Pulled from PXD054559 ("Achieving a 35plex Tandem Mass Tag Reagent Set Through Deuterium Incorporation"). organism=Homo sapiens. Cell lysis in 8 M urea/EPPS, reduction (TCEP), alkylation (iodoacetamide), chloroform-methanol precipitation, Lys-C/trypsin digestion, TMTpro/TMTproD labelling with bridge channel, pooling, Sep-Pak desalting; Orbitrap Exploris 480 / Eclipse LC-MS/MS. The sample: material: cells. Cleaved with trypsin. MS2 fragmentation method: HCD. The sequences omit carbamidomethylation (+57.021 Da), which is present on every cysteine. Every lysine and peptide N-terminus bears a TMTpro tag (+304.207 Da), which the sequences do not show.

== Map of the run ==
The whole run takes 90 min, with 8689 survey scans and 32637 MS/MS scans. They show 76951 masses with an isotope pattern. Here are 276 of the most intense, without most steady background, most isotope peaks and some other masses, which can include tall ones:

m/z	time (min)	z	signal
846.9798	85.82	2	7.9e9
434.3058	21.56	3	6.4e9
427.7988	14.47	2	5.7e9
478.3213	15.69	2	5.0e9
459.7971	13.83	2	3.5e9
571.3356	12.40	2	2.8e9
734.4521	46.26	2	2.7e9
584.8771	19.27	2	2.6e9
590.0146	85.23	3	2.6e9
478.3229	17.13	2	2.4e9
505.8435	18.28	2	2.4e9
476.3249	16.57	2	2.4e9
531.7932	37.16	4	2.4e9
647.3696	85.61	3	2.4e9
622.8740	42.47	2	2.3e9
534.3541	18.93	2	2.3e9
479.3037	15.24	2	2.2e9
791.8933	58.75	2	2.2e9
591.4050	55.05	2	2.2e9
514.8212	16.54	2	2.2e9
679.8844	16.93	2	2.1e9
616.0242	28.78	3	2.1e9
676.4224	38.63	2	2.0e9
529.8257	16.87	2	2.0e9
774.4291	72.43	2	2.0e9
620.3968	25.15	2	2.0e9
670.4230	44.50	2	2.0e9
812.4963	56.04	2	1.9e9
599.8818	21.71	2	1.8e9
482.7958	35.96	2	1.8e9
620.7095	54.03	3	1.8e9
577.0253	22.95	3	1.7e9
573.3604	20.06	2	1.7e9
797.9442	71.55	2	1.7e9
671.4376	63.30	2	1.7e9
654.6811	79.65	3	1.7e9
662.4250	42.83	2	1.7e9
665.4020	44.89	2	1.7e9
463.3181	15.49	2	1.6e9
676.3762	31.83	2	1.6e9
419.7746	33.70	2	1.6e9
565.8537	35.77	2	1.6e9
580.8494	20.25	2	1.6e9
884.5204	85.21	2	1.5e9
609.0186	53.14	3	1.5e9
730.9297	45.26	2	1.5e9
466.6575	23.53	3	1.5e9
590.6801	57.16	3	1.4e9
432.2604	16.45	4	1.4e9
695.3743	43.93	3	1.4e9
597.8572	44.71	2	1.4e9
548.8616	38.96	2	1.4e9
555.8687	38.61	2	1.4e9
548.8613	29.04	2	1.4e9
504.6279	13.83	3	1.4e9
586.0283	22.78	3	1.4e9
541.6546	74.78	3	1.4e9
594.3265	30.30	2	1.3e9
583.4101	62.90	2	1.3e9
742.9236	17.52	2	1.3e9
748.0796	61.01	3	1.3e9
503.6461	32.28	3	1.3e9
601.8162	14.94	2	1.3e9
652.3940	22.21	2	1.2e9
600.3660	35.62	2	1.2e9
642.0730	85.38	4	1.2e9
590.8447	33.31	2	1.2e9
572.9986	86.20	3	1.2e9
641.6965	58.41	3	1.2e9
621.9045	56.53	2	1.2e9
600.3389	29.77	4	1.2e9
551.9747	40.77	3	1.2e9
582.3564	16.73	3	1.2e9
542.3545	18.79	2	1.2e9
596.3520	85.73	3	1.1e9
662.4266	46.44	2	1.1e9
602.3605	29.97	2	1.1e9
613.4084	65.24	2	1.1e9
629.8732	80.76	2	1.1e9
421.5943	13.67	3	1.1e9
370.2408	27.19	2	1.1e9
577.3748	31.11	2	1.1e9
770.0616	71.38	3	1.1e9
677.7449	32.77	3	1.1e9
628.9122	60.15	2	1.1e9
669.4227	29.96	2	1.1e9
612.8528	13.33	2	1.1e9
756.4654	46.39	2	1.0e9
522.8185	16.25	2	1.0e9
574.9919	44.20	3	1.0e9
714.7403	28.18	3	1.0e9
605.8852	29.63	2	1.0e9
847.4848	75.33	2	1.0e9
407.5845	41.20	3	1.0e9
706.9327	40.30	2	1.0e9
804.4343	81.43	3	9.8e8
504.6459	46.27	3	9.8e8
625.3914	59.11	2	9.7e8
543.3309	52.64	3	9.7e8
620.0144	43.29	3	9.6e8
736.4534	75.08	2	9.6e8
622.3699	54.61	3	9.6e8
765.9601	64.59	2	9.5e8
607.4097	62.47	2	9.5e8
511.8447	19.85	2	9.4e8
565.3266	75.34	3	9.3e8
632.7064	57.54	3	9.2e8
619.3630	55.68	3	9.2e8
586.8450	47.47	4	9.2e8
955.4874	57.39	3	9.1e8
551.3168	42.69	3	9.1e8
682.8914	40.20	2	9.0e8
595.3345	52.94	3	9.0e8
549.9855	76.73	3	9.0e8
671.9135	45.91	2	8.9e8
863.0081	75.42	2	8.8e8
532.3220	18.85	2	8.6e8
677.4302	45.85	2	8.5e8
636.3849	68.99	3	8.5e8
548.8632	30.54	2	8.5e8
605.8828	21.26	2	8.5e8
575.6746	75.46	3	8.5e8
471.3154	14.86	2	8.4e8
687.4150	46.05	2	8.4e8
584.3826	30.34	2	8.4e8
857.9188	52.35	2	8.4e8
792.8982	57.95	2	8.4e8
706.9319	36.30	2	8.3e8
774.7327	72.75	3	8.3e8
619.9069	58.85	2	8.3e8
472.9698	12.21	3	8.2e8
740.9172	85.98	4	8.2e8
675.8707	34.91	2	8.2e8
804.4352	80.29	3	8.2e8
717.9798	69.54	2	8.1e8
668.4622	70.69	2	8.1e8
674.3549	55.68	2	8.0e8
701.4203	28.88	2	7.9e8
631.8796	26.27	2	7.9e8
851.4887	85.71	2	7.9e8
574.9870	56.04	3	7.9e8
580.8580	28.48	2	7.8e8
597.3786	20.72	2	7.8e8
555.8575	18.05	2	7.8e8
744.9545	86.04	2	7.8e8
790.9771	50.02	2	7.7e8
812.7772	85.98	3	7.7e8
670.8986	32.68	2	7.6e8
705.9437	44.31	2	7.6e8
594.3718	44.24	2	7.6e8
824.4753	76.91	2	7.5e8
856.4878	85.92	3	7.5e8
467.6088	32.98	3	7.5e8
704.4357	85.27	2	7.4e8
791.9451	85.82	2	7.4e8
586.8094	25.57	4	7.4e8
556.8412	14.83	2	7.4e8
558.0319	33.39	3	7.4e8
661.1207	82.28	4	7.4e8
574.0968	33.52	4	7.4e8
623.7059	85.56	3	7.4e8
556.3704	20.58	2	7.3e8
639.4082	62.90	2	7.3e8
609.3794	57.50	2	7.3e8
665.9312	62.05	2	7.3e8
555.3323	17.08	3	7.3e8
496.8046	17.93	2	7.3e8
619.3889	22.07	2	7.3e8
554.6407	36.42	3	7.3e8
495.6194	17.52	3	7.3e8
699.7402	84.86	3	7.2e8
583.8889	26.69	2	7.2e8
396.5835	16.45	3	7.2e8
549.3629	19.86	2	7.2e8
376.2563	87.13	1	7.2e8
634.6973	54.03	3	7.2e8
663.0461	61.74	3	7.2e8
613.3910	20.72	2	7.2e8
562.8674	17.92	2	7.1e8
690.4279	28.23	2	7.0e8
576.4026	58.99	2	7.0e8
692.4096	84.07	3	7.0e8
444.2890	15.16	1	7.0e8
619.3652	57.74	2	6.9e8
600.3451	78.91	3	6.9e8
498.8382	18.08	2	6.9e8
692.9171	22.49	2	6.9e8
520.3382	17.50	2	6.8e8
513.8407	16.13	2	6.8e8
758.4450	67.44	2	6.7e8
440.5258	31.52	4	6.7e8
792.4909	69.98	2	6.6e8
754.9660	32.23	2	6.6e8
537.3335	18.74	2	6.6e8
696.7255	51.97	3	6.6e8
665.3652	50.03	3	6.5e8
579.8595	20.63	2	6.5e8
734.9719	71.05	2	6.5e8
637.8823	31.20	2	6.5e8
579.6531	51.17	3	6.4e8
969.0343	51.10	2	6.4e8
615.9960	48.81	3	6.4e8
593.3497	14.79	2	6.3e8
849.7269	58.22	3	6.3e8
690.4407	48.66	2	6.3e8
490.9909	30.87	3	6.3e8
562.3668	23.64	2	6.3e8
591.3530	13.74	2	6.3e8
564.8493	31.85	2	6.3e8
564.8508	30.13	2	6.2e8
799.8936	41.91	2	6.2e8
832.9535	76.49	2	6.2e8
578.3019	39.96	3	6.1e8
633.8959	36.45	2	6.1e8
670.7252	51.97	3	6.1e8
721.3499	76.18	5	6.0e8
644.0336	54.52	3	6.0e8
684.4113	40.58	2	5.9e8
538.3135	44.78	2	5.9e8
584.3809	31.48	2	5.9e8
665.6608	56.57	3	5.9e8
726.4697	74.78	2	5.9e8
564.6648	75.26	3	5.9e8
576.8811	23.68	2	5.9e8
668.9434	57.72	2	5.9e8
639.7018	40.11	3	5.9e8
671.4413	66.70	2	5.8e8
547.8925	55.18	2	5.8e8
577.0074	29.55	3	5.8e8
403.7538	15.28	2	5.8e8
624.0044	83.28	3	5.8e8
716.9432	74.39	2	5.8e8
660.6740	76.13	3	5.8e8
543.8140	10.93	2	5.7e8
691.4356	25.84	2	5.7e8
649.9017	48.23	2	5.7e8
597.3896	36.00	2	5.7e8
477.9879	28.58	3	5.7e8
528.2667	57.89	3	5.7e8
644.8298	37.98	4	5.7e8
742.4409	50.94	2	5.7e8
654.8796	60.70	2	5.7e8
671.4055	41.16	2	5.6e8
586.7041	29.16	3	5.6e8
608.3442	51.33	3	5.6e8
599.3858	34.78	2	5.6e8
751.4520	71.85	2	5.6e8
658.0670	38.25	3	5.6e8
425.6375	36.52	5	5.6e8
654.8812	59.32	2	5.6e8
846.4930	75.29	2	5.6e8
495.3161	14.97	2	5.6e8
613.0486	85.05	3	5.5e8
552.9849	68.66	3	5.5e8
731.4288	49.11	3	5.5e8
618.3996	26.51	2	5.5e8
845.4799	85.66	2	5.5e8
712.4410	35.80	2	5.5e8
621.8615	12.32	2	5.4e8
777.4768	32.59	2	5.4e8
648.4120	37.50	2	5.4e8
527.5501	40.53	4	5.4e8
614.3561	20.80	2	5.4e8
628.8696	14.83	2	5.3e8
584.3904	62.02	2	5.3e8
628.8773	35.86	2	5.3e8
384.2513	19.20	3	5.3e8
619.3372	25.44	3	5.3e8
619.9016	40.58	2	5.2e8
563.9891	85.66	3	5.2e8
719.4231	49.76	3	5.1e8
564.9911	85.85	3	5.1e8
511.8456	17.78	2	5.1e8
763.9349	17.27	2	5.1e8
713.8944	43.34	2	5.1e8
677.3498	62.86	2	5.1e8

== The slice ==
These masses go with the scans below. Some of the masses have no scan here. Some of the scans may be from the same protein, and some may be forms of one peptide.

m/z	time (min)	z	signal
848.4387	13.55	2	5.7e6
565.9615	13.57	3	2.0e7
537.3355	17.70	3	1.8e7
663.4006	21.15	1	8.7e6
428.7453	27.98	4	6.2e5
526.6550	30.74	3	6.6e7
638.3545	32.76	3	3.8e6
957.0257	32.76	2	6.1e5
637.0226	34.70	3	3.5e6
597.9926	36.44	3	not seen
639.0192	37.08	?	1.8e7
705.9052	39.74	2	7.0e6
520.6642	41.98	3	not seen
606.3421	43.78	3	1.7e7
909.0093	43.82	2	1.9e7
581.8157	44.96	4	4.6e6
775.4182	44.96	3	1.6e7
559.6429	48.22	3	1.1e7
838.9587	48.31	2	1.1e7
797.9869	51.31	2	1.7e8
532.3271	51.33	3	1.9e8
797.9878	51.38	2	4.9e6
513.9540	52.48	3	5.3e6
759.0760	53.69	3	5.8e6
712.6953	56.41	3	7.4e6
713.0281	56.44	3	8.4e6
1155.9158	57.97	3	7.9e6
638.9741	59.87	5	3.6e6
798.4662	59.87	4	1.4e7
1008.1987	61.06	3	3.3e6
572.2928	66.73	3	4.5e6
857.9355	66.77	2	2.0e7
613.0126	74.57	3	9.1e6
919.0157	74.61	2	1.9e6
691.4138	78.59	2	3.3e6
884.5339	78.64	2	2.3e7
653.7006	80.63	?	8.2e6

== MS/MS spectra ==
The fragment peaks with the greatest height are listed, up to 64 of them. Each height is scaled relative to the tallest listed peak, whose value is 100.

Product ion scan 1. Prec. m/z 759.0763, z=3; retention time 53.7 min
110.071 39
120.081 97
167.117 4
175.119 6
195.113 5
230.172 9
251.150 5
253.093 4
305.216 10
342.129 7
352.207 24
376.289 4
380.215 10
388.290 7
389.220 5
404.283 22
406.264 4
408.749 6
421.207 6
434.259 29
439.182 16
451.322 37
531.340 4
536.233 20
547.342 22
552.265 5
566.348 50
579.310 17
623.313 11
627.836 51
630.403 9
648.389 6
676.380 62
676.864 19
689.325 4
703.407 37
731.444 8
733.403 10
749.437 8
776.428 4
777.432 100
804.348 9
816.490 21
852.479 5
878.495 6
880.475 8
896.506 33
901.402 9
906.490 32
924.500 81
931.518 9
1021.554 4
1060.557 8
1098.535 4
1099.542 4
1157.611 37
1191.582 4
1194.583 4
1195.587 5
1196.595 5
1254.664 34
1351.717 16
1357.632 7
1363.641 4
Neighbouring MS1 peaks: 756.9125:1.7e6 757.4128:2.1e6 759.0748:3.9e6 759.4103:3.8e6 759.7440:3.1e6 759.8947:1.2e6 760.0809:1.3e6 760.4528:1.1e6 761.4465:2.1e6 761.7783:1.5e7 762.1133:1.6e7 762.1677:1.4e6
Ion assignments: {"imm(H)": 110.071, "imm(F)": 120.081, "int. PP-CO": 167.117, "int. PP": 195.113, "int. LH": 251.150, "int. HD": 253.093, "tag ion": 305.216, "int. PED": 342.129, "y3++": 352.207, "a1": 406.264, "y4++": 408.749, "int. PPPE": 421.207, "b1": 434.259, "int. PPED": 439.182, "y1": 451.322, "int. PPPED": 536.233, "b2": 547.342, "int. PPEDL": 552.265, "y2": 566.348, "y7++": 579.310, "y8++": 627.836, "a3": 648.389, "b3": 676.380, "int. PPEDLH": 689.325, "y3": 703.407, "a4": 749.437, "b4": 777.432, "y4": 816.490, "a5": 896.506, "b5-H2O": 906.490, "b5": 924.500, "y5": 931.518, "b6": 1021.554, "y6": 1060.557, "y7": 1157.611, "y8": 1254.664, "y9": 1351.717}
Putative IDs:
1) ELETFPPPEDLHDK	99%
Source protein: Protein diaphanous homolog 3 (DIAPH3, Q9NSV4)

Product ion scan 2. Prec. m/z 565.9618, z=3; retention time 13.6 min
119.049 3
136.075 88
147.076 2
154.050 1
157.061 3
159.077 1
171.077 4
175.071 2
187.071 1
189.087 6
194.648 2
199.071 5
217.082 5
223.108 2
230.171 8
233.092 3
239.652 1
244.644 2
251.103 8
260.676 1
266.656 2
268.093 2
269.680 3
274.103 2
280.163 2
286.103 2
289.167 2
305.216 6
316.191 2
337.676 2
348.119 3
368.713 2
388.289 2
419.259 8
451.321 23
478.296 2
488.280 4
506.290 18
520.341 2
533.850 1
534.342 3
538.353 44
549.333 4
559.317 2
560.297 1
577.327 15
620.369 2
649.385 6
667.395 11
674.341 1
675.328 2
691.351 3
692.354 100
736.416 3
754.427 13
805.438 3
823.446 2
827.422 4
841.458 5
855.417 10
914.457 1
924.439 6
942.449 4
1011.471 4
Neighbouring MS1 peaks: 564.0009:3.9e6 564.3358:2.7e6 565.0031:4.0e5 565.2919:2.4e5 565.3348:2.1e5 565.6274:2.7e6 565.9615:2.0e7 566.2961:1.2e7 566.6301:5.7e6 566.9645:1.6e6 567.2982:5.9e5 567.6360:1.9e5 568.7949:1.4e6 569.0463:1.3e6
Ion assignments: {"imm(Y)": 136.075, "int. SS-CO": 147.076, "int. SS-H2O": 157.061, "int. SA": 159.077, "int. SS": 175.071, "int. AD": 187.071, "int. SE-CO": 189.087, "int. SE-H2O": 199.071, "int. SE": 217.082, "int. YS-CO": 223.108, "int. YS-H2O": 233.092, "int. YS": 251.103, "y2-H2O++": 260.676, "y2++": 269.680, "int. SAD": 274.103, "tag ion": 305.216, "y4-H2O++": 368.713, "b1": 419.259, "y1": 451.321, "a2": 478.296, "b2-H2O": 488.280, "b2": 506.290, "y2-H2O": 520.341, "y2": 538.353, "a3": 549.333, "b3-H2O": 559.317, "b3": 577.327, "y3-H2O": 649.385, "y3": 667.395, "b4-H2O": 674.341, "b4-NH3": 675.328, "b4": 692.354, "y4-H2O": 736.416, "y4": 754.427, "y5-H2O": 823.446, "a5": 827.422, "y5": 841.458, "b5": 855.417, "a6": 914.457, "b6-H2O": 924.439, "b6": 942.449, "b7-H2O": 1011.471}
Putative IDs:
1) NSADYSSESK	99%
Source protein: Transducin-like enhancer protein 4 (TLE4, Q04727)

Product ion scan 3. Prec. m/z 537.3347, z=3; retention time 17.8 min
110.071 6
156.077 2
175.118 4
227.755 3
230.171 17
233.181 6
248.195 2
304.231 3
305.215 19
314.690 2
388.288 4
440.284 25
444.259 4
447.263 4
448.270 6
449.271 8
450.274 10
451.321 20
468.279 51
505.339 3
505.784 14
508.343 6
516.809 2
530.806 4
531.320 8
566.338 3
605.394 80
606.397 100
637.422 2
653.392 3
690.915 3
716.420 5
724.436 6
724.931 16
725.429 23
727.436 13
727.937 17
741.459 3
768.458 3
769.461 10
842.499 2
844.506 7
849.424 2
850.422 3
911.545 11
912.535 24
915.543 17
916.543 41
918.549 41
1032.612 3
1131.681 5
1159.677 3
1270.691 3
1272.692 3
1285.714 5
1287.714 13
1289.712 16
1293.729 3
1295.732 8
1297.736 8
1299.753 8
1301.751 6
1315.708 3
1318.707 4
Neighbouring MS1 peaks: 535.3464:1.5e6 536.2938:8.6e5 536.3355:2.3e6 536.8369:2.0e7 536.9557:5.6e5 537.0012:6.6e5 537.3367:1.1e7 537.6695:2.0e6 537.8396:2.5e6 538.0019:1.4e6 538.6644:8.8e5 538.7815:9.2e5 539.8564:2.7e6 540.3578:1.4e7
Ion assignments: {"tag ion": 305.215, "b3-NH3++": 314.690, "y1": 451.321, "b7++": 530.806, "precursor-H2O+++": 531.320, "y3": 637.422, "b4-NH3": 741.459, "b5-NH3": 842.499, "a8": 1131.681, "b8": 1159.677}
Putative IDs:
1) SRPLTNSVK	90%
Source protein: Tetratricopeptide repeat protein 19, mitochondrial (TTC19, Q6DKK2)

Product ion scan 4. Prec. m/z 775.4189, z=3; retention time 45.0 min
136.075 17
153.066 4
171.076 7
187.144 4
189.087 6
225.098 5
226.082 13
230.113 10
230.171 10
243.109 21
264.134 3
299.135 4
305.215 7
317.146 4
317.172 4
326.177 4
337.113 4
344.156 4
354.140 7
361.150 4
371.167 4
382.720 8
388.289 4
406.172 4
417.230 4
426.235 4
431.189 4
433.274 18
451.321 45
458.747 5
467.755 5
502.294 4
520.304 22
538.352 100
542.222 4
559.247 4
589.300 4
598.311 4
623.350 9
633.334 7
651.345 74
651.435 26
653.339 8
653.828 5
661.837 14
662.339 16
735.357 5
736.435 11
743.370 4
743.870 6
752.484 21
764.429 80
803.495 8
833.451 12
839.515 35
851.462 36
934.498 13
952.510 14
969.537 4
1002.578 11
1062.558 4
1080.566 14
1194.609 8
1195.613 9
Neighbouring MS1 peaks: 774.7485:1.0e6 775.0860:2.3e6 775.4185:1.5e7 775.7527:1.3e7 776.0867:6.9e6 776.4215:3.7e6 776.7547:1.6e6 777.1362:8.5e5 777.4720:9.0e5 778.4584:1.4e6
Ion assignments: {"imm(Y)": 136.075, "int. ST-H2O": 171.076, "int. ST": 189.087, "int. TQ": 230.113, "int. QN": 243.109, "int. STQ-H2O": 299.135, "tag ion": 305.215, "int. STQ": 317.146, "int. TQN": 344.156, "int. QNQ": 371.167, "int. NQY": 406.172, "int. STQN": 431.189, "b1": 433.274, "y1": 451.321, "b2-H2O": 502.294, "b2": 520.304, "y2": 538.352, "a3": 623.350, "b3-H2O": 633.334, "b3": 651.345, "y3": 651.435, "a4": 736.435, "y4": 752.484, "b4": 764.429, "b5-H2O": 833.451, "y5": 839.515, "b5": 851.462, "b6-H2O": 934.498, "b6": 952.510, "y6": 1002.578, "b7-H2O": 1062.558, "b7": 1080.566, "b8": 1194.609, "b8 13C": 1195.613}
Putative IDs:
1) QSMISTQNQYSTLSK	99%
Source protein: Serine/threonine-protein kinase N2 (PKN2, Q16513)

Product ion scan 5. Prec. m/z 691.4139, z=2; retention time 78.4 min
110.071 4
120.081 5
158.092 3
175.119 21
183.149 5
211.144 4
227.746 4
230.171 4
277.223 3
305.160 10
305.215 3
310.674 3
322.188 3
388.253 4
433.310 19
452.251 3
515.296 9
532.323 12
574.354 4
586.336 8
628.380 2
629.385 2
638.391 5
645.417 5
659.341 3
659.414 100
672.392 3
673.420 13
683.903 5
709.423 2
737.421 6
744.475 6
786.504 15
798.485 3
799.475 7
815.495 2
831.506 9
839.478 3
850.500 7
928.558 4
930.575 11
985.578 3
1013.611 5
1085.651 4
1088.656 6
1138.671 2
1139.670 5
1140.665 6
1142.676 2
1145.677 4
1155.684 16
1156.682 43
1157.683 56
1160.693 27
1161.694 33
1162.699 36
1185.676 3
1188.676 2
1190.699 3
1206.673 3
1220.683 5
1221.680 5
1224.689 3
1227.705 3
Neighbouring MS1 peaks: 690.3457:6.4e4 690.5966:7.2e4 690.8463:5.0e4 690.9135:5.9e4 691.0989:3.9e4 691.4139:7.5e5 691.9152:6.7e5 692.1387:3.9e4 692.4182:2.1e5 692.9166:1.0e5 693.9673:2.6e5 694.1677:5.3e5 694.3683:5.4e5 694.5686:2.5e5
Ion assignments: {"imm(F)": 120.081, "y1-NH3": 158.092, "y1": 175.119, "y2-NH3": 305.160, "tag ion": 305.215, "y2": 322.188, "b1": 452.251, "y4-NH3": 515.296, "y4": 532.323, "b3-CH4SO": 574.354, "y5-NH3": 628.380, "precursor-CH4SO++": 659.414, "b4-CH4SO": 673.420, "a4": 709.423, "b4": 737.421, "y6": 744.475, "b5-CH4SO": 786.504, "y7": 831.506, "b5": 850.500, "y8": 930.575}
Putative IDs:
1) M(ox)VSVLPIFR	99%
Source protein: NHL repeat-containing protein 2 (NHLRC2, Q8NBF2)

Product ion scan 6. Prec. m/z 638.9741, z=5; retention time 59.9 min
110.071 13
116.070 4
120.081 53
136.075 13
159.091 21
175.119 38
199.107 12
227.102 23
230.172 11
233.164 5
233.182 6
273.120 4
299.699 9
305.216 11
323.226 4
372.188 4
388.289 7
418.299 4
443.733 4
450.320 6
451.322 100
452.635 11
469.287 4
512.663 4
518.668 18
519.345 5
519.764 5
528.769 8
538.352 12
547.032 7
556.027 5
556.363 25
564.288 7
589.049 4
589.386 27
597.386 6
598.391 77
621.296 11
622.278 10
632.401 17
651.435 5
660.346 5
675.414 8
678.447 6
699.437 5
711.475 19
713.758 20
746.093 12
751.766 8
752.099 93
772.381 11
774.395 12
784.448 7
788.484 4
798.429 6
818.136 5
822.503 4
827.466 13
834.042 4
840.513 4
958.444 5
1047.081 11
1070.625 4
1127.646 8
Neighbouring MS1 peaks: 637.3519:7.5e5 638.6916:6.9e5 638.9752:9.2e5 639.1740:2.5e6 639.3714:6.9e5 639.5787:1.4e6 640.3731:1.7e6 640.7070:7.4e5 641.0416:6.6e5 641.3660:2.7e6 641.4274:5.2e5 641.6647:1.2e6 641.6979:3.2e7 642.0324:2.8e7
Ion assignments: {"imm(F)": 120.081, "int. PT": 199.107, "int. PE": 227.102, "y2++": 299.699, "tag ion": 305.216, "y1": 451.322, "b4+++": 452.635, "y5++": 469.287, "b6+++": 518.668, "b7+++": 556.363, "b8+++": 589.386, "y2": 598.391, "b9+++": 632.401, "b10+++": 675.414, "b4++": 678.447, "y3": 711.475, "b11+++": 713.758, "b12+++": 752.099, "b13+++": 784.448, "y4-H2O": 822.503, "b14+++": 827.466, "b7++": 834.042, "y4": 840.513, "b12++": 1127.646}
Putative IDs:
1) KEGKPTIVEEDDPELFK	99%
Source protein: DnaJ homolog subfamily C member 8 (DNAJC8, O75937)

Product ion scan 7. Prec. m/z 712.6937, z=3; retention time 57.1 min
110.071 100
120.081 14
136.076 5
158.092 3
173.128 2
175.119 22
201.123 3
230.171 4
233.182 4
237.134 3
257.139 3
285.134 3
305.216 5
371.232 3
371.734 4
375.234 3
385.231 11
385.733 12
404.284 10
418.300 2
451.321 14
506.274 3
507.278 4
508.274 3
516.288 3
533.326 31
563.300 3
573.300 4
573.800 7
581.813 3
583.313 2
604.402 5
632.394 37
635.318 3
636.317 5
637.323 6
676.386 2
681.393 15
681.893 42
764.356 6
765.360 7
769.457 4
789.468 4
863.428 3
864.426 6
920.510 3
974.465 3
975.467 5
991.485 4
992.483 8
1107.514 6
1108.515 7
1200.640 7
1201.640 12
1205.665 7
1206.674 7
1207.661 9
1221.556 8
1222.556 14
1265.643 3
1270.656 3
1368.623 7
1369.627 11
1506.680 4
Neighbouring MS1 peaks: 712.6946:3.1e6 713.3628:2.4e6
Ion assignments: {"imm(H)": 110.071, "imm(F)": 120.081, "y1-NH3": 158.092, "int. SI-CO": 173.128, "y1": 175.119, "int. SI": 201.123, "int. VH": 237.134, "int. HF-CO": 257.139, "int. HF": 285.134, "tag ion": 305.216, "y3": 375.234, "b4++": 385.231, "b1": 404.284, "y4": 506.274, "b6-NH3++": 507.278, "b2": 533.326, "b7++": 573.300, "a3": 604.402, "b3": 632.394, "y5": 635.318, "b8++": 637.323, "y6": 764.356, "b4": 769.457, "y7": 863.428, "y8-NH3": 974.465, "y8": 991.485}
Putative IDs:
1) VEVHFNDQVEEMSIR	99%
Source protein: Tubulin-specific chaperone cofactor E-like protein (TBCEL, Q5QJ74)

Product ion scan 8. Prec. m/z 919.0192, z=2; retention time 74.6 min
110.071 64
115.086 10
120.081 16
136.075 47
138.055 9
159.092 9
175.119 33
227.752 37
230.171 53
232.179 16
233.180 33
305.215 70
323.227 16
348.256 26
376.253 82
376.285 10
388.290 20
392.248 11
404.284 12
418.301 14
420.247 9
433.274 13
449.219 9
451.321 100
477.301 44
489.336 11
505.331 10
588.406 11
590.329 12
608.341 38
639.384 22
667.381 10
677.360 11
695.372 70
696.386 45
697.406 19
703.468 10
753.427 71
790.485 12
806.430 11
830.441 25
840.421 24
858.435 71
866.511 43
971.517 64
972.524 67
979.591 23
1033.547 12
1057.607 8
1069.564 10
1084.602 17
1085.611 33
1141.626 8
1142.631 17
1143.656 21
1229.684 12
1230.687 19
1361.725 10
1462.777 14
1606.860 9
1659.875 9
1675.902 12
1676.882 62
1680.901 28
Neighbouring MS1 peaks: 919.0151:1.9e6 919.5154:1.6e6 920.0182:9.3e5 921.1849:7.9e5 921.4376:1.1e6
Ion assignments: {"imm(Y)": 136.075, "tag ion": 305.215, "a1": 348.256, "b1": 376.253, "y1": 451.321, "b2": 477.301, "b3-H2O": 590.329, "b3": 608.341, "y3": 639.384, "a4": 667.381, "b4-H2O": 677.360, "b4": 695.372, "y5": 753.427, "a5": 830.441, "b5-H2O": 840.421, "b5": 858.435, "y6": 866.511, "b6": 971.517, "b6 13C": 972.524, "y7": 979.591, "b7": 1084.602, "b8": 1141.626, "y9": 1229.684}
Putative IDs:
1) ATMSYLLGGGMK	99%
Source protein: Tetratricopeptide repeat protein 19, mitochondrial (TTC19, Q6DKK2)

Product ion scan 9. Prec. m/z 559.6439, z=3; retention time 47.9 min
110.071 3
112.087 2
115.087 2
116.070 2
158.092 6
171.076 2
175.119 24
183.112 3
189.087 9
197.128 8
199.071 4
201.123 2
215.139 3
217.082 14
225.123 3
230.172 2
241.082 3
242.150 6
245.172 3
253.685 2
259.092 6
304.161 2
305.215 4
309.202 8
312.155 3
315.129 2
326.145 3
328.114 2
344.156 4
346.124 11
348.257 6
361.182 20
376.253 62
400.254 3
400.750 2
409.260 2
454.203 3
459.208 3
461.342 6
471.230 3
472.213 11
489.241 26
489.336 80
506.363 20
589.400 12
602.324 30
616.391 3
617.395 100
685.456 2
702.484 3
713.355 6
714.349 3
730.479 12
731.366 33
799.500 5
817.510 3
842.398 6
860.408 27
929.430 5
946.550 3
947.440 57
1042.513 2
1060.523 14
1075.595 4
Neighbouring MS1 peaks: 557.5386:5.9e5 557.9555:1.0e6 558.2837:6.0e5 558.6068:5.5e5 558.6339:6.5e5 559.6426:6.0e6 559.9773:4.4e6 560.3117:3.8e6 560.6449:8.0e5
Ion assignments: {"imm(R-NH3)": 112.087, "y1-NH3": 158.092, "y1": 175.119, "int. IS-H2O": 183.112, "int. SE-CO": 189.087, "int. SE-H2O": 199.071, "int. IS": 201.123, "int. SE": 217.082, "int. EE-H2O": 241.082, "int. LQ": 242.150, "int. EE": 259.092, "y2": 304.161, "tag ion": 305.215, "int. QGE": 315.129, "int. SEE-H2O": 328.114, "y3-NH3": 344.156, "int. SEE": 346.124, "a1": 348.257, "y3": 361.182, "b1": 376.253, "int. ISEE": 459.208, "a2": 461.342, "y4-H2O": 471.230, "y4-NH3": 472.213, "y4": 489.241, "b2": 489.336, "a3": 589.400, "y5": 602.324, "b3": 617.395, "a4": 702.484, "y6-H2O": 713.355, "b4": 730.479, "y6": 731.366, "b5-H2O": 799.500, "b5": 817.510, "y7-H2O": 842.398, "y7": 860.408, "y8-H2O": 929.430, "b6": 946.550, "y8": 947.440, "y9-H2O": 1042.513, "y9": 1060.523, "b7": 1075.595}
Putative IDs:
1) ALQISEEIQGER	99%
Source protein: Tetratricopeptide repeat protein 19, mitochondrial (TTC19, Q6DKK2)

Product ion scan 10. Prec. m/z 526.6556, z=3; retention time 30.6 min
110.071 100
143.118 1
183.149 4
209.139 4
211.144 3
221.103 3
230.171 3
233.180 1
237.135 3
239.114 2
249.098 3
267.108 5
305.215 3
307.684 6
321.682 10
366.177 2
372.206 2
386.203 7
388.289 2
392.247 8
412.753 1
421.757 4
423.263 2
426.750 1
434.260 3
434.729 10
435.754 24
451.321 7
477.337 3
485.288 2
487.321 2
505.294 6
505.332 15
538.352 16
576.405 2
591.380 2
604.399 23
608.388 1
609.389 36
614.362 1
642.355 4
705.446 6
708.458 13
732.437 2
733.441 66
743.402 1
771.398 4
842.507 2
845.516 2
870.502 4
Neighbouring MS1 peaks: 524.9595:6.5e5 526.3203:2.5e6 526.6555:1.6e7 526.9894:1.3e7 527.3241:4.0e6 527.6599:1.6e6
Ion assignments: {"imm(H)": 110.071, "int. HV-CO": 209.139, "int. HV": 237.135, "int. EH-CO": 239.114, "int. EH-H2O": 249.098, "int. EH": 267.108, "tag ion": 305.215, "int. VEH": 366.177, "b1": 392.247, "y5++": 423.263, "b5-H2O++": 426.750, "b5++": 435.754, "y1": 451.321, "a2": 477.337, "b6++": 485.288, "b2-H2O": 487.321, "b2": 505.332, "y2": 538.352, "a3": 576.405, "y3-H2O": 591.380, "b3": 604.399, "y3": 609.389, "a4": 705.446, "y4": 708.458, "b4": 733.441, "a5": 842.507, "y5": 845.516, "b5": 870.502}
Putative IDs:
1) SIVEHVASK	99%
Source protein: Phosphoserine phosphatase (PSPH, P78330)

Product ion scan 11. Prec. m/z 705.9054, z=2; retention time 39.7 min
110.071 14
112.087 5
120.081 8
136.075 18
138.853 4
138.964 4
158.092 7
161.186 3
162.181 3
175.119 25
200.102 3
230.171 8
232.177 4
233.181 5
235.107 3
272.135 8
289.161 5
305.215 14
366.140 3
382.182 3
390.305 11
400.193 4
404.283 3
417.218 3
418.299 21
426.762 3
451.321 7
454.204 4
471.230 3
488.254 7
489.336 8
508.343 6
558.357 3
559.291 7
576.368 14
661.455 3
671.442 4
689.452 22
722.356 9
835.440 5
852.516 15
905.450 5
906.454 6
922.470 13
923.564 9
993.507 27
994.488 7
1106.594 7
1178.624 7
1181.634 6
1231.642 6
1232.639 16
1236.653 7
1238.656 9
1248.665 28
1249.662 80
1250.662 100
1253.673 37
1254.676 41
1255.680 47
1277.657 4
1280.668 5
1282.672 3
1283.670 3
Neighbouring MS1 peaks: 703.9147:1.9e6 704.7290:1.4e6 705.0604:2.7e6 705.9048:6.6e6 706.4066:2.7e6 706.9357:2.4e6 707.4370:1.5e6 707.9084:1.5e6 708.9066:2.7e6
Ion assignments: {"imm(R-NH3)": 112.087, "imm(Y)": 136.075, "y1-NH3": 158.092, "y1": 175.119, "y2-NH3": 272.135, "y2": 289.161, "tag ion": 305.215, "a1": 390.305, "y3-NH3": 400.193, "y3": 417.218, "b1": 418.299, "y4-NH3": 471.230, "y4": 488.254, "b2": 489.336, "b3-H2O": 558.357, "y5": 559.291, "b3": 576.368, "a4": 661.455, "b4-H2O": 671.442, "b4": 689.452, "y6": 722.356, "y7": 835.440, "b5": 852.516, "y8-NH3": 905.450, "y8": 922.470, "b6": 923.564, "y9": 993.507}
Putative IDs:
1) LASIYAAQNR	99%
Source protein: Tetratricopeptide repeat protein 19, mitochondrial (TTC19, Q6DKK2)

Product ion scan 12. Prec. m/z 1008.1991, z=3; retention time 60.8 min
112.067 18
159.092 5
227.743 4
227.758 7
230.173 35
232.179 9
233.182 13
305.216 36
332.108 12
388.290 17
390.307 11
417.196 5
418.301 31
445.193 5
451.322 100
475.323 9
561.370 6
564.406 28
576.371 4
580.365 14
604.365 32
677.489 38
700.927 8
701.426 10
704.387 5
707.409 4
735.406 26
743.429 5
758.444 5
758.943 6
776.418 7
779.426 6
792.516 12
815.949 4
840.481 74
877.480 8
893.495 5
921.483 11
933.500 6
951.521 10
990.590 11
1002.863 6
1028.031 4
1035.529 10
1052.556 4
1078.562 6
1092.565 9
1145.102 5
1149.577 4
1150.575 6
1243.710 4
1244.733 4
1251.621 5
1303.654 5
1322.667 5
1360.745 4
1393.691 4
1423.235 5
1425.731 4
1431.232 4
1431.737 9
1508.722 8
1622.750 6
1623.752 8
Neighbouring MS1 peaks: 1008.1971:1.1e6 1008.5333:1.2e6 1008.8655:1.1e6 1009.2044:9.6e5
Ion assignments: {"imm(W)": 159.092, "tag ion": 305.216, "a1": 390.307, "b1": 418.301, "y1": 451.322, "b2": 475.323, "int. KQ": 561.370, "a3": 576.371, "y2": 580.365, "b3": 604.365, "y6++": 700.927, "y6++ 13C": 701.426, "a4": 707.409, "b4": 735.406, "y3": 743.429, "y7++": 758.444, "y7++ 13C": 758.943, "y8++": 815.949, "y4": 840.481, "a5": 893.495, "b5": 921.483, "y5-NH3": 951.521, "b13++": 1028.031, "b6": 1035.529, "b7": 1149.577, "b9-H2O": 1303.654, "b12": 1622.750, "b12 13C": 1623.752}
Putative IDs:
1) LGEMWNNTAADDKQPYEK	99%
Source protein: High mobility group protein B1 (HMGB1, P09429)

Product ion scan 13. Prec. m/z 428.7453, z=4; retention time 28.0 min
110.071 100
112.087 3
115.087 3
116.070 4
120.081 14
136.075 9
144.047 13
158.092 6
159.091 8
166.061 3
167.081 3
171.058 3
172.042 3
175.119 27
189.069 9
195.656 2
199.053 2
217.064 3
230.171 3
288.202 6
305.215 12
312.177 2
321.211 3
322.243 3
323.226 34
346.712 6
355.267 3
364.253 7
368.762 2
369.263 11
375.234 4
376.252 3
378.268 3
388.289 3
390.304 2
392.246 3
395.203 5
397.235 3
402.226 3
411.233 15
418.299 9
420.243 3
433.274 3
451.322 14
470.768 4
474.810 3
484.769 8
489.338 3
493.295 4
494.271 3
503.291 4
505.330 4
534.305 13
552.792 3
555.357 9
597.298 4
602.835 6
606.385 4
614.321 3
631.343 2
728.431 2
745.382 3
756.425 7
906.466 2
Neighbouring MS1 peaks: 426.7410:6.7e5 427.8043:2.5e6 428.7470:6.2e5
Ion assignments: {"imm(H)": 110.071, "imm(R-NH3)": 112.087, "imm(F)": 120.081, "y1-NH3": 158.092, "y1": 175.119, "y2": 288.202, "tag ion": 305.215, "b3++": 346.712, "y3": 375.234, "a1": 390.304, "b4-H2O++": 402.226, "b4++": 411.233, "b1": 418.299, "b5++": 484.769, "y4": 503.291, "b2": 555.357, "y5-NH3": 614.321}
Putative IDs:
1) LHHEFLQQSLR	99%
Source protein: Mediator of RNA polymerase II transcription subunit 23 (MED23, Q9ULK4)

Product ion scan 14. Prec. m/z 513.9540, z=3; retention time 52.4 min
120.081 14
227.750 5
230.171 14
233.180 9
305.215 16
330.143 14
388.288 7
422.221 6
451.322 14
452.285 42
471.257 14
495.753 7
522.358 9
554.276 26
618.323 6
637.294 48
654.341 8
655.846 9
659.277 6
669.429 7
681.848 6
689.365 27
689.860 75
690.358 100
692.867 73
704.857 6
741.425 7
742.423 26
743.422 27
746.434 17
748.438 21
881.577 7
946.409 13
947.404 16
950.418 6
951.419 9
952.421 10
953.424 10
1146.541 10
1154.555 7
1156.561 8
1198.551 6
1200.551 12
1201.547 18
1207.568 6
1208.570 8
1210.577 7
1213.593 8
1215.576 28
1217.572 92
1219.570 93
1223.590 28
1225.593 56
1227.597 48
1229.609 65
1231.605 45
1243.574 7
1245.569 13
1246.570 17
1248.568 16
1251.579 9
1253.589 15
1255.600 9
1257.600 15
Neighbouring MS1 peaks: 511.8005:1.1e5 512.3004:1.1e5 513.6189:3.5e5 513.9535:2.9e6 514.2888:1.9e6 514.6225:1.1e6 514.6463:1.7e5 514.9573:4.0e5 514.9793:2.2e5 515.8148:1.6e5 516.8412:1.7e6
Ion assignments: {"imm(F)": 120.081, "tag ion": 305.215, "y1": 451.322, "y2": 522.358, "b3": 659.277, "y3": 669.429, "y5": 881.577}
Putative IDs:
1) CGDLVFAK + a sodium ion in place of a proton (+21.982 Da) (site open)	35%
2) another sequence or form	65%
Source protein: Hepatoma-derived growth factor (HDGF, P51858), if the peptide is right

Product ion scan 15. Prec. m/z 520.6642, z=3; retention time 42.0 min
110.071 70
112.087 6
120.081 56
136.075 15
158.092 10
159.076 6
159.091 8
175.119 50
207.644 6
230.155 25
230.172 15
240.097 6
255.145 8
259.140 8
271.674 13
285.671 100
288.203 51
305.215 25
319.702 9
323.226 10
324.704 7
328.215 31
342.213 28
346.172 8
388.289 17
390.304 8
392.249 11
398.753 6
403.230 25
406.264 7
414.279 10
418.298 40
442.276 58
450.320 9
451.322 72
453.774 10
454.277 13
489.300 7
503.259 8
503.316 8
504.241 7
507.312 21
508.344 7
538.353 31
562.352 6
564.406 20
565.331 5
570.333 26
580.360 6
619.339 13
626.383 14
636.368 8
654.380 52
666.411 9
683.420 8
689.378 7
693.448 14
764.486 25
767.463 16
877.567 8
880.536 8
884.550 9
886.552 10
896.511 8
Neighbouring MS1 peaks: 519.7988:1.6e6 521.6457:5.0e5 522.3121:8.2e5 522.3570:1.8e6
Ion assignments: {"imm(H)": 110.071, "b2++": 285.671, "tag ion": 305.215, "b3++": 342.213, "b4++": 398.753, "a1": 414.279, "b1": 442.276, "y1": 451.322, "y2": 564.406, "b2": 570.333, "b3": 683.420, "y3": 693.448, "y4": 764.486, "y5": 877.567}
Putative IDs:
1) HQIIAELK	99%
Source protein: Intraflagellar transport protein 81 homolog (IFT81, Q8WYA0)

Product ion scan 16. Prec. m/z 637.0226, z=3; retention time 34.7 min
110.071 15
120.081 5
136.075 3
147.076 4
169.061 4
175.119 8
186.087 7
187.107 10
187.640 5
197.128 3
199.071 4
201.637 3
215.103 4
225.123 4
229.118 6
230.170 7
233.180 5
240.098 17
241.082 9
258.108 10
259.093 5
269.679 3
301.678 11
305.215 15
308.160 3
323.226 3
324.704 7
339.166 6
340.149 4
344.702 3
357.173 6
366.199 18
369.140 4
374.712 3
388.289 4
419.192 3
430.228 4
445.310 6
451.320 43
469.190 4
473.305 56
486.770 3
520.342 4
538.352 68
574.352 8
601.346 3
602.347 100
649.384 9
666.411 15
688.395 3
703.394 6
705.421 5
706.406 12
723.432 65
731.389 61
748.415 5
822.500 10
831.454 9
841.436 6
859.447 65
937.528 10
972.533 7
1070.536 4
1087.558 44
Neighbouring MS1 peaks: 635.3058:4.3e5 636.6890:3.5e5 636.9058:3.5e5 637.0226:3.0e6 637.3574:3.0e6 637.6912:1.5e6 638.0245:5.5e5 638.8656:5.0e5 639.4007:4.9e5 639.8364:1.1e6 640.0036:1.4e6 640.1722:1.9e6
Ion assignments: {"int. GQ": 186.087, "int. DV-CO": 187.107, "int. DV": 215.103, "int. LD": 229.118, "int. EQ-H2O": 240.098, "int. EE-H2O": 241.082, "int. EQ": 258.108, "int. EE": 259.093, "y2++": 269.679, "tag ion": 305.215, "y3-H2O++": 324.704, "a2": 445.310, "y1": 451.320, "b2": 473.305, "y2-H2O": 520.342, "y2": 538.352, "a3": 574.352, "b3": 602.347, "y3-NH3": 649.384, "y3": 666.411, "a4": 703.394, "y4-H2O": 705.421, "y4-NH3": 706.406, "y4": 723.432, "b4": 731.389, "y5": 822.500, "a5": 831.454, "b5-H2O": 841.436, "b5": 859.447, "y6": 937.528, "b6": 972.533, "b7-NH3": 1070.536, "b7": 1087.558}
Putative IDs:
1) PAEEQLDVGQSK	99%
Source protein: Centromere protein C (CENPC, Q03188)

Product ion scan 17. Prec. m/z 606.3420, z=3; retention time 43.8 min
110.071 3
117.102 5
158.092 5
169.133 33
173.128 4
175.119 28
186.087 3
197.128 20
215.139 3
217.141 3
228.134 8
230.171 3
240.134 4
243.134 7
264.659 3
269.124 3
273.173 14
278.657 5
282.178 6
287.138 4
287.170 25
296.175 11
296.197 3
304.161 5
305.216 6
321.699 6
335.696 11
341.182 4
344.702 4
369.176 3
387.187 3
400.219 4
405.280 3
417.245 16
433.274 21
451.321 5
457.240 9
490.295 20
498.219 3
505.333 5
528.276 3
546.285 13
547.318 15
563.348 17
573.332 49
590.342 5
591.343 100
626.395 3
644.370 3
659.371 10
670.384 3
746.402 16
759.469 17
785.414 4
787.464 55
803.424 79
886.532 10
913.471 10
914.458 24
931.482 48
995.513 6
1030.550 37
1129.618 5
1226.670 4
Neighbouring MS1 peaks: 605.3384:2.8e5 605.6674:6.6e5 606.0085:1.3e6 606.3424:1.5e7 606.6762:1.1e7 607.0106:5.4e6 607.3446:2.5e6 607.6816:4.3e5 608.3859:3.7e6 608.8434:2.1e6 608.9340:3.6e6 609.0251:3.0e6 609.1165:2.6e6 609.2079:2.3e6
Ion assignments: {"y1-NH3": 158.092, "int. PV-CO": 169.133, "y1": 175.119, "int. QG": 186.087, "int. PV": 197.128, "int. LE-CO": 215.139, "int. VQ": 228.134, "int. LE": 243.134, "y2-NH3": 287.138, "int. PVV": 296.197, "y2": 304.161, "tag ion": 305.216, "int. GSLE": 387.187, "y3-NH3": 400.219, "a1": 405.280, "y3": 417.245, "b1": 433.274, "y8-H2O++": 457.240, "b2": 490.295, "y4-H2O": 528.276, "y4": 546.285, "a3": 563.348, "b3-H2O": 573.332, "b3": 591.343, "y5": 659.371, "b4-H2O": 670.384, "y6": 746.402, "a5": 759.469, "y7-H2O": 785.414, "b5": 787.464, "y7": 803.424, "b6": 886.532, "y8-H2O": 913.471, "y8-NH3": 914.458, "y8": 931.482, "y9": 1030.550, "y10": 1129.618, "y11": 1226.670}
Putative IDs:
1) QGTPVVQGSLELER	99%
Source protein: Transcription termination factor 4, mitochondrial (MTERF4, Q7Z6M4)

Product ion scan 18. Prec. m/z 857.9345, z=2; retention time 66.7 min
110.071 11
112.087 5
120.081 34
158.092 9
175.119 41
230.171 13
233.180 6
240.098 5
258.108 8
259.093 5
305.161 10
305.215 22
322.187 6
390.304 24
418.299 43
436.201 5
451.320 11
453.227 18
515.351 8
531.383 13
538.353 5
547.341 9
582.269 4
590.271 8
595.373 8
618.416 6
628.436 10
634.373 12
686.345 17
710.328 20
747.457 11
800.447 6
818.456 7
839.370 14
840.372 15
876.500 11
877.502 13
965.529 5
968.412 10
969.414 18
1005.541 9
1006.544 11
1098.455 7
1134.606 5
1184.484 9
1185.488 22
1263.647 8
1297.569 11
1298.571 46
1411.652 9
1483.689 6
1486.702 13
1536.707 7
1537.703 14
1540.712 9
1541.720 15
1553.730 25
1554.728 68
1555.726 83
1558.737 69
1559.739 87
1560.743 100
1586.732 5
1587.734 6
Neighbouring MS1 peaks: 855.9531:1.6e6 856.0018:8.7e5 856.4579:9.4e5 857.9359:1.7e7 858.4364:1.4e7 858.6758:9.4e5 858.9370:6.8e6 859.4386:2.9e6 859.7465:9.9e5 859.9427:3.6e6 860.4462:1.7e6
Ion assignments: {"imm(R-NH3)": 112.087, "imm(F)": 120.081, "y1-NH3": 158.092, "y1": 175.119, "y2-NH3": 305.161, "tag ion": 305.215, "y2": 322.187, "a1": 390.304, "b1": 418.299, "y3-NH3": 436.201, "y3": 453.227, "b2": 531.383, "y4": 582.269, "b3": 618.416, "y5": 710.328, "b4": 747.457, "y6": 839.370, "y6 13C": 840.372, "b5": 876.500, "y7": 968.412, "b6": 1005.541, "b6 13C": 1006.544, "y9": 1184.484, "y10": 1297.569}
Putative IDs:
1) ILSEEEQEMFR	99%
Source protein: Serine/threonine-protein kinase N2 (PKN2, Q16513)

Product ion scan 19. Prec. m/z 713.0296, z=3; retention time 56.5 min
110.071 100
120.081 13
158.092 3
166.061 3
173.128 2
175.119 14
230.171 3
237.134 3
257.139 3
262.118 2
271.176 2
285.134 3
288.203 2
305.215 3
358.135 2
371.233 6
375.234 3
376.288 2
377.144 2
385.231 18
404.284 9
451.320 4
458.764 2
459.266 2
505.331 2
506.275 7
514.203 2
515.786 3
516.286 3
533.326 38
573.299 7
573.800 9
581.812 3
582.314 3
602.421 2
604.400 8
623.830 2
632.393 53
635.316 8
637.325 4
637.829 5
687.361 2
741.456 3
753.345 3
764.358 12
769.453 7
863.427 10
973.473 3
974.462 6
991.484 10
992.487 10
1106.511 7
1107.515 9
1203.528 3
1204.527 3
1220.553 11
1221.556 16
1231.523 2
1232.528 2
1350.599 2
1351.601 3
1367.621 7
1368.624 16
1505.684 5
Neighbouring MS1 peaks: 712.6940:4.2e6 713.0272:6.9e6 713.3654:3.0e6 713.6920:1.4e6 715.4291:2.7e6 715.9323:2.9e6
Ion assignments: {"imm(H)": 110.071, "imm(F)": 120.081, "y1-NH3": 158.092, "y1": 175.119, "int. VH": 237.134, "int. HF-CO": 257.139, "int. FN": 262.118, "y2-NH3": 271.176, "int. HF": 285.134, "y2": 288.203, "tag ion": 305.215, "int. NDQ": 358.135, "y3": 375.234, "a1": 376.288, "int. FND": 377.144, "b4++": 385.231, "b1": 404.284, "b5++": 458.764, "b5++ 13C": 459.266, "a2": 505.331, "y4": 506.275, "int. HFND": 514.203, "b6++": 515.786, "b6++ 13C": 516.286, "b2": 533.326, "b7++": 573.299, "b7++ 13C": 573.800, "a3": 604.400, "b3": 632.393, "y5": 635.316, "b8++": 637.325, "b8++ 13C": 637.829, "a4": 741.456, "y6": 764.358, "b4": 769.453, "y7": 863.427, "y8-H2O": 973.473, "y8-NH3": 974.462, "y8": 991.484, "y8 13C": 992.487, "y9": 1106.511, "y9 13C": 1107.515, "y10-NH3": 1203.528, "y10-NH3 13C": 1204.527, "y10": 1220.553, "y10 13C": 1221.556, "y11-NH3": 1350.599, "y11-NH3 13C": 1351.601, "y11": 1367.621, "y11 13C": 1368.624}
Putative IDs:
1) VEVHFNDQVEEMSIR picked at isotope +1	90%
Source protein: Tubulin-specific chaperone cofactor E-like protein (TBCEL, Q5QJ74)

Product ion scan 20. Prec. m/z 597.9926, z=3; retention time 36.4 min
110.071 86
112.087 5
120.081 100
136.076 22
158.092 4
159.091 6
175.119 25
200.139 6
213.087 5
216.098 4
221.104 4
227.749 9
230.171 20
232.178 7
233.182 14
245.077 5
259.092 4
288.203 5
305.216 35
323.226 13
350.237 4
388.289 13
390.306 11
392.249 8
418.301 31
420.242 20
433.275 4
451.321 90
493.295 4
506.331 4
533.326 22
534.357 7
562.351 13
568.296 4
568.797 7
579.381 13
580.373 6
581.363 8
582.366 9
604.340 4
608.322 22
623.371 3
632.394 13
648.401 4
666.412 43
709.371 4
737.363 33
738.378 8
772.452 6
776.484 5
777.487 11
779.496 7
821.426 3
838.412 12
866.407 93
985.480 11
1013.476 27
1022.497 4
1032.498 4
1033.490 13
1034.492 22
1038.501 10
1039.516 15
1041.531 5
Ion assignments: {"imm(F)": 120.081, "int. SQ": 216.098, "int. DE": 245.077, "int. EE": 259.092, "tag ion": 305.216, "b1": 392.249, "y1": 451.321, "b2": 493.295, "y2-NH3": 562.351, "y2": 579.381, "b3": 608.322, "y3-H2O": 648.401, "y3": 666.412, "a4": 709.371, "b4": 737.363, "y4": 779.496, "a5": 838.412, "b5": 866.407, "a6": 985.480, "b6": 1013.476}
Putative IDs:
1) STDEEFISQK	99%
Source protein: 5' exonuclease Apollo (DCLRE1B, Q9H816)

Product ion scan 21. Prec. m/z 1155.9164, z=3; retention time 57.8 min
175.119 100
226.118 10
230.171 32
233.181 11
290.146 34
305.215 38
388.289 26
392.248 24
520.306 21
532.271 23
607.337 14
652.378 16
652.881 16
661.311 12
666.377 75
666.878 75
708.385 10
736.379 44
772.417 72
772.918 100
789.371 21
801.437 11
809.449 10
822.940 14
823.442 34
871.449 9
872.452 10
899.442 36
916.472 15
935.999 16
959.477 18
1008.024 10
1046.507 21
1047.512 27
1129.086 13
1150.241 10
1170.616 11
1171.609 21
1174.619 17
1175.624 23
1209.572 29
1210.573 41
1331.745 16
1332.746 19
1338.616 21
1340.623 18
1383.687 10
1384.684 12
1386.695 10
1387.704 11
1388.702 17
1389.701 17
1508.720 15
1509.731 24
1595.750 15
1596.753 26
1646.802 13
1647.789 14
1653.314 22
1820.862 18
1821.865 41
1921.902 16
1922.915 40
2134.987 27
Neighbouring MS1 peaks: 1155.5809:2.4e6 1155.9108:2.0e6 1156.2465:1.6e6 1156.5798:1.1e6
Ion assignments: {"y1": 175.119, "int. PQ": 226.118, "y2": 290.146, "tag ion": 305.215, "b1": 392.248, "b2": 520.306, "y4": 532.271, "b3": 607.337, "y5": 661.311, "b6++": 666.377, "b6++ 13C": 666.878, "a4": 708.385, "b4": 736.379, "b8++": 772.417, "b8++ 13C": 772.918, "y6": 789.371, "b9++": 822.940, "b9++ 13C": 823.442, "a5": 871.449, "a5 13C": 872.452, "b5": 899.442, "y8": 959.477, "y9": 1046.507, "y9 13C": 1047.512, "y10": 1209.572, "y10 13C": 1210.573, "b6": 1331.745, "b6 13C": 1332.746, "y11": 1338.616, "y13": 1508.720, "y13 13C": 1509.731, "y14": 1595.750, "y14 13C": 1596.753, "y16": 1820.862, "y16 13C": 1821.865, "y17": 1921.902, "y17 13C": 1922.915}
Putative IDs:
1) SQSEYKPDTPQSGLEYSGIQELEDR picked at isotope +1	60%
2) SQSEYKPDTPQ(deam)SGLEYSGIQELEDR	25%
Source protein: Serine/threonine-protein kinase N2 (PKN2, Q16513)

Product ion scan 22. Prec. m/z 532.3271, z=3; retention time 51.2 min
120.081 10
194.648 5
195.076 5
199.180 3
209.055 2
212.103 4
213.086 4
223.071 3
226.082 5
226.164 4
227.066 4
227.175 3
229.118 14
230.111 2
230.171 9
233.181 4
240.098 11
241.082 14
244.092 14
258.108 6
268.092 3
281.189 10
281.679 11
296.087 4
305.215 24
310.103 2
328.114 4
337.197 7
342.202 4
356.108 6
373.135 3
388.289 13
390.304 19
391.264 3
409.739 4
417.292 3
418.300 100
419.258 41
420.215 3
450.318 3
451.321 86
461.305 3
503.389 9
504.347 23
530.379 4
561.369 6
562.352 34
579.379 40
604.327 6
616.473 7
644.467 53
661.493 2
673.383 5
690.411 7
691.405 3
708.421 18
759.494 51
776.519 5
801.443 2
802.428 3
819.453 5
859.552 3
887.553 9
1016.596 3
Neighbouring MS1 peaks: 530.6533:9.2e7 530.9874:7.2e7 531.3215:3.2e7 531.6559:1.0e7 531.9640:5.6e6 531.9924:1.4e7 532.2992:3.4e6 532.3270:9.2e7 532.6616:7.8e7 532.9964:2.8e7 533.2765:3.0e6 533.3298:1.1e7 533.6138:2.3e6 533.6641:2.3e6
Ion assignments: {"int. LL-CO": 199.180, "y1++": 226.164, "int. LL": 227.175, "int. LD": 229.118, "int. QE-H2O": 240.098, "int. DQ": 244.092, "int. QE": 258.108, "y2-NH3++": 281.679, "tag ion": 305.215, "int. LLD": 342.202, "int. DQE": 373.135, "a1": 390.304, "y4-H2O++": 409.739, "b1": 418.300, "y1": 451.321, "a2": 503.389, "y2-H2O": 561.369, "y2-NH3": 562.352, "y2": 579.379, "a3": 616.473, "b3": 644.467, "y3-H2O": 690.411, "y3": 708.421, "b4": 759.494, "y4-NH3": 819.453, "a5": 859.552, "b5": 887.553, "b6": 1016.596}
Putative IDs:
1) LLLDQEQK	99%
Source protein: DnaJ homolog subfamily C member 8 (DNAJC8, O75937)

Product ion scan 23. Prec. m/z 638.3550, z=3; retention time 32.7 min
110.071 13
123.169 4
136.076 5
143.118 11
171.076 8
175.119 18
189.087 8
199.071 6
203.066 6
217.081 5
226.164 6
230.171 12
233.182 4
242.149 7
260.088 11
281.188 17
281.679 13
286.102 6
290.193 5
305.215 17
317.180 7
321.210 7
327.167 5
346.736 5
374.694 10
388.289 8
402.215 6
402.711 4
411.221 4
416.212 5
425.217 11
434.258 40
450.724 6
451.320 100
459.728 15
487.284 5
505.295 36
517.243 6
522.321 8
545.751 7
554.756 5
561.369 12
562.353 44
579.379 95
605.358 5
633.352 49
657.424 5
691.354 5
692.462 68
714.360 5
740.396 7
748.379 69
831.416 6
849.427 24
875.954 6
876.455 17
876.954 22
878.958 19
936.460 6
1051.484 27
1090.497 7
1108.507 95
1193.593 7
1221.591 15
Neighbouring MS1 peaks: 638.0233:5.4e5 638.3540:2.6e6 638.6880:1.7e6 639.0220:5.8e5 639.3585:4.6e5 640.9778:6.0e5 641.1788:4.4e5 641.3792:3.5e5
Ion assignments: {"int. TS-H2O": 171.076, "int. TS": 189.087, "int. DT-H2O": 199.071, "int. SD": 203.066, "int. DT": 217.081, "y1++": 226.164, "int. IQ": 242.149, "int. SDG": 260.088, "y2-NH3++": 281.679, "y2++": 290.193, "tag ion": 305.215, "y3++": 346.736, "b1": 434.258, "y1": 451.320, "b2-H2O": 487.284, "b2": 505.295, "y2-H2O": 561.369, "y2-NH3": 562.353, "y2": 579.379, "a3": 605.358, "b3": 633.352, "y3": 692.462, "y11++": 740.396, "b4": 748.379, "b5-H2O": 831.416, "b5": 849.427, "b6": 936.460, "b7": 1051.484, "b8-H2O": 1090.497, "b8": 1108.507, "a9": 1193.593, "b9": 1221.591}
Putative IDs:
1) EAQDTSDGIIQK	99%
Source protein: Cyclic AMP-dependent transcription factor ATF-6 alpha (ATF6, P18850)

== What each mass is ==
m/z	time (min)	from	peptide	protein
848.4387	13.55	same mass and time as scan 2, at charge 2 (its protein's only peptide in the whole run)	NSADYSSESK	TLE4 (rests on one peptide)
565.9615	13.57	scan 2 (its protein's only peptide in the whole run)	NSADYSSESK	TLE4 (rests on one peptide)
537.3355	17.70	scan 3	SRPLTNSVK	TTC19
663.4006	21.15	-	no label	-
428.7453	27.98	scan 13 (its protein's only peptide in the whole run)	LHHEFLQQSLR	MED23 (rests on one peptide)
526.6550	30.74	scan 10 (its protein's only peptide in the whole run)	SIVEHVASK	PSPH (rests on one peptide)
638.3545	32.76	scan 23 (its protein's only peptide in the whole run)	EAQDTSDGIIQK	ATF6 (rests on one peptide)
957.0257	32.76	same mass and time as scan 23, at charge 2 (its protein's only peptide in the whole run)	EAQDTSDGIIQK	ATF6 (rests on one peptide)
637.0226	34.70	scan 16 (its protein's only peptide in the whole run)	PAEEQLDVGQSK	CENPC (rests on one peptide)
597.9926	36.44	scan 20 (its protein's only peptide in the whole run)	STDEEFISQK	DCLRE1B (rests on one peptide)
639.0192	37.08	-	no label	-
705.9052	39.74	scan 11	LASIYAAQNR	TTC19
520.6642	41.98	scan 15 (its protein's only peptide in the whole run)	HQIIAELK	IFT81 (rests on one peptide)
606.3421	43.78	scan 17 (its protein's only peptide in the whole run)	QGTPVVQGSLELER	MTERF4 (rests on one peptide)
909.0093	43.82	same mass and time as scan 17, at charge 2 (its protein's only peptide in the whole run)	QGTPVVQGSLELER	MTERF4 (rests on one peptide)
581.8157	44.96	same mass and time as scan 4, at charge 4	QSMISTQNQYSTLSK	PKN2
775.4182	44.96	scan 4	QSMISTQNQYSTLSK	PKN2
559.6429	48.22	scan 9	ALQISEEIQGER	TTC19
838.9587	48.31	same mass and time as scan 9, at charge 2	ALQISEEIQGER	TTC19
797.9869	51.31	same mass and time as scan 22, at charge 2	LLLDQEQK	DNAJC8
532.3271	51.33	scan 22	LLLDQEQK	DNAJC8
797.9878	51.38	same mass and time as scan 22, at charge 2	LLLDQEQK	DNAJC8
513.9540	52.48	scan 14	CGDLVFAK plus a sodium ion in place of a proton (+21.982 Da), site not determined (only a guess)	HDGF, if the peptide is right
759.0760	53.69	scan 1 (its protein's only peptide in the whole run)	ELETFPPPEDLHDK	DIAPH3 (rests on one peptide)
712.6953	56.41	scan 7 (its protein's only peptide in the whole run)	VEVHFNDQVEEMSIR	TBCEL (rests on one peptide)
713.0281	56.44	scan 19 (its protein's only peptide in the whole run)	VEVHFNDQVEEMSIR picked at isotope +1	TBCEL (rests on one peptide)
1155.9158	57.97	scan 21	SQSEYKPDTPQSGLEYSGIQELEDR picked at isotope +1 (uncertain)	PKN2
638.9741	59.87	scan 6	KEGKPTIVEEDDPELFK	DNAJC8
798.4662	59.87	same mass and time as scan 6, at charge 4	KEGKPTIVEEDDPELFK	DNAJC8
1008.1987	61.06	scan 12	LGEMWNNTAADDKQPYEK	HMGB1
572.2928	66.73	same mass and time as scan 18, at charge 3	ILSEEEQEMFR	PKN2
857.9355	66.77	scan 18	ILSEEEQEMFR	PKN2
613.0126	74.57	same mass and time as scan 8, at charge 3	ATMSYLLGGGMK	TTC19
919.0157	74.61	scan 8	ATMSYLLGGGMK	TTC19
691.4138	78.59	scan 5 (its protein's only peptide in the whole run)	M(ox)VSVLPIFR	NHLRC2 (rests on one peptide)
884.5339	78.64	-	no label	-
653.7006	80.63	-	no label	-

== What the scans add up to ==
- Scans 3, 8, 9 and 11: 4 peptides of Tetratricopeptide repeat protein 19, mitochondrial (TTC19, Q6DKK2). These scans cover residues 161-172, 185-194, 263-274 and 371-379 of its 380 residues.
- Scans 4, 18 and 21: 3 peptides of Serine/threonine-protein kinase N2 (PKN2, Q16513). These scans cover residues 309-323, 620-644 and 965-975 of its 984 residues.
- Scans 6 and 22: 2 peptides of DnaJ homolog subfamily C member 8 (DNAJC8, O75937). These scans cover residues 109-116 and 143-159 of its 253 residues.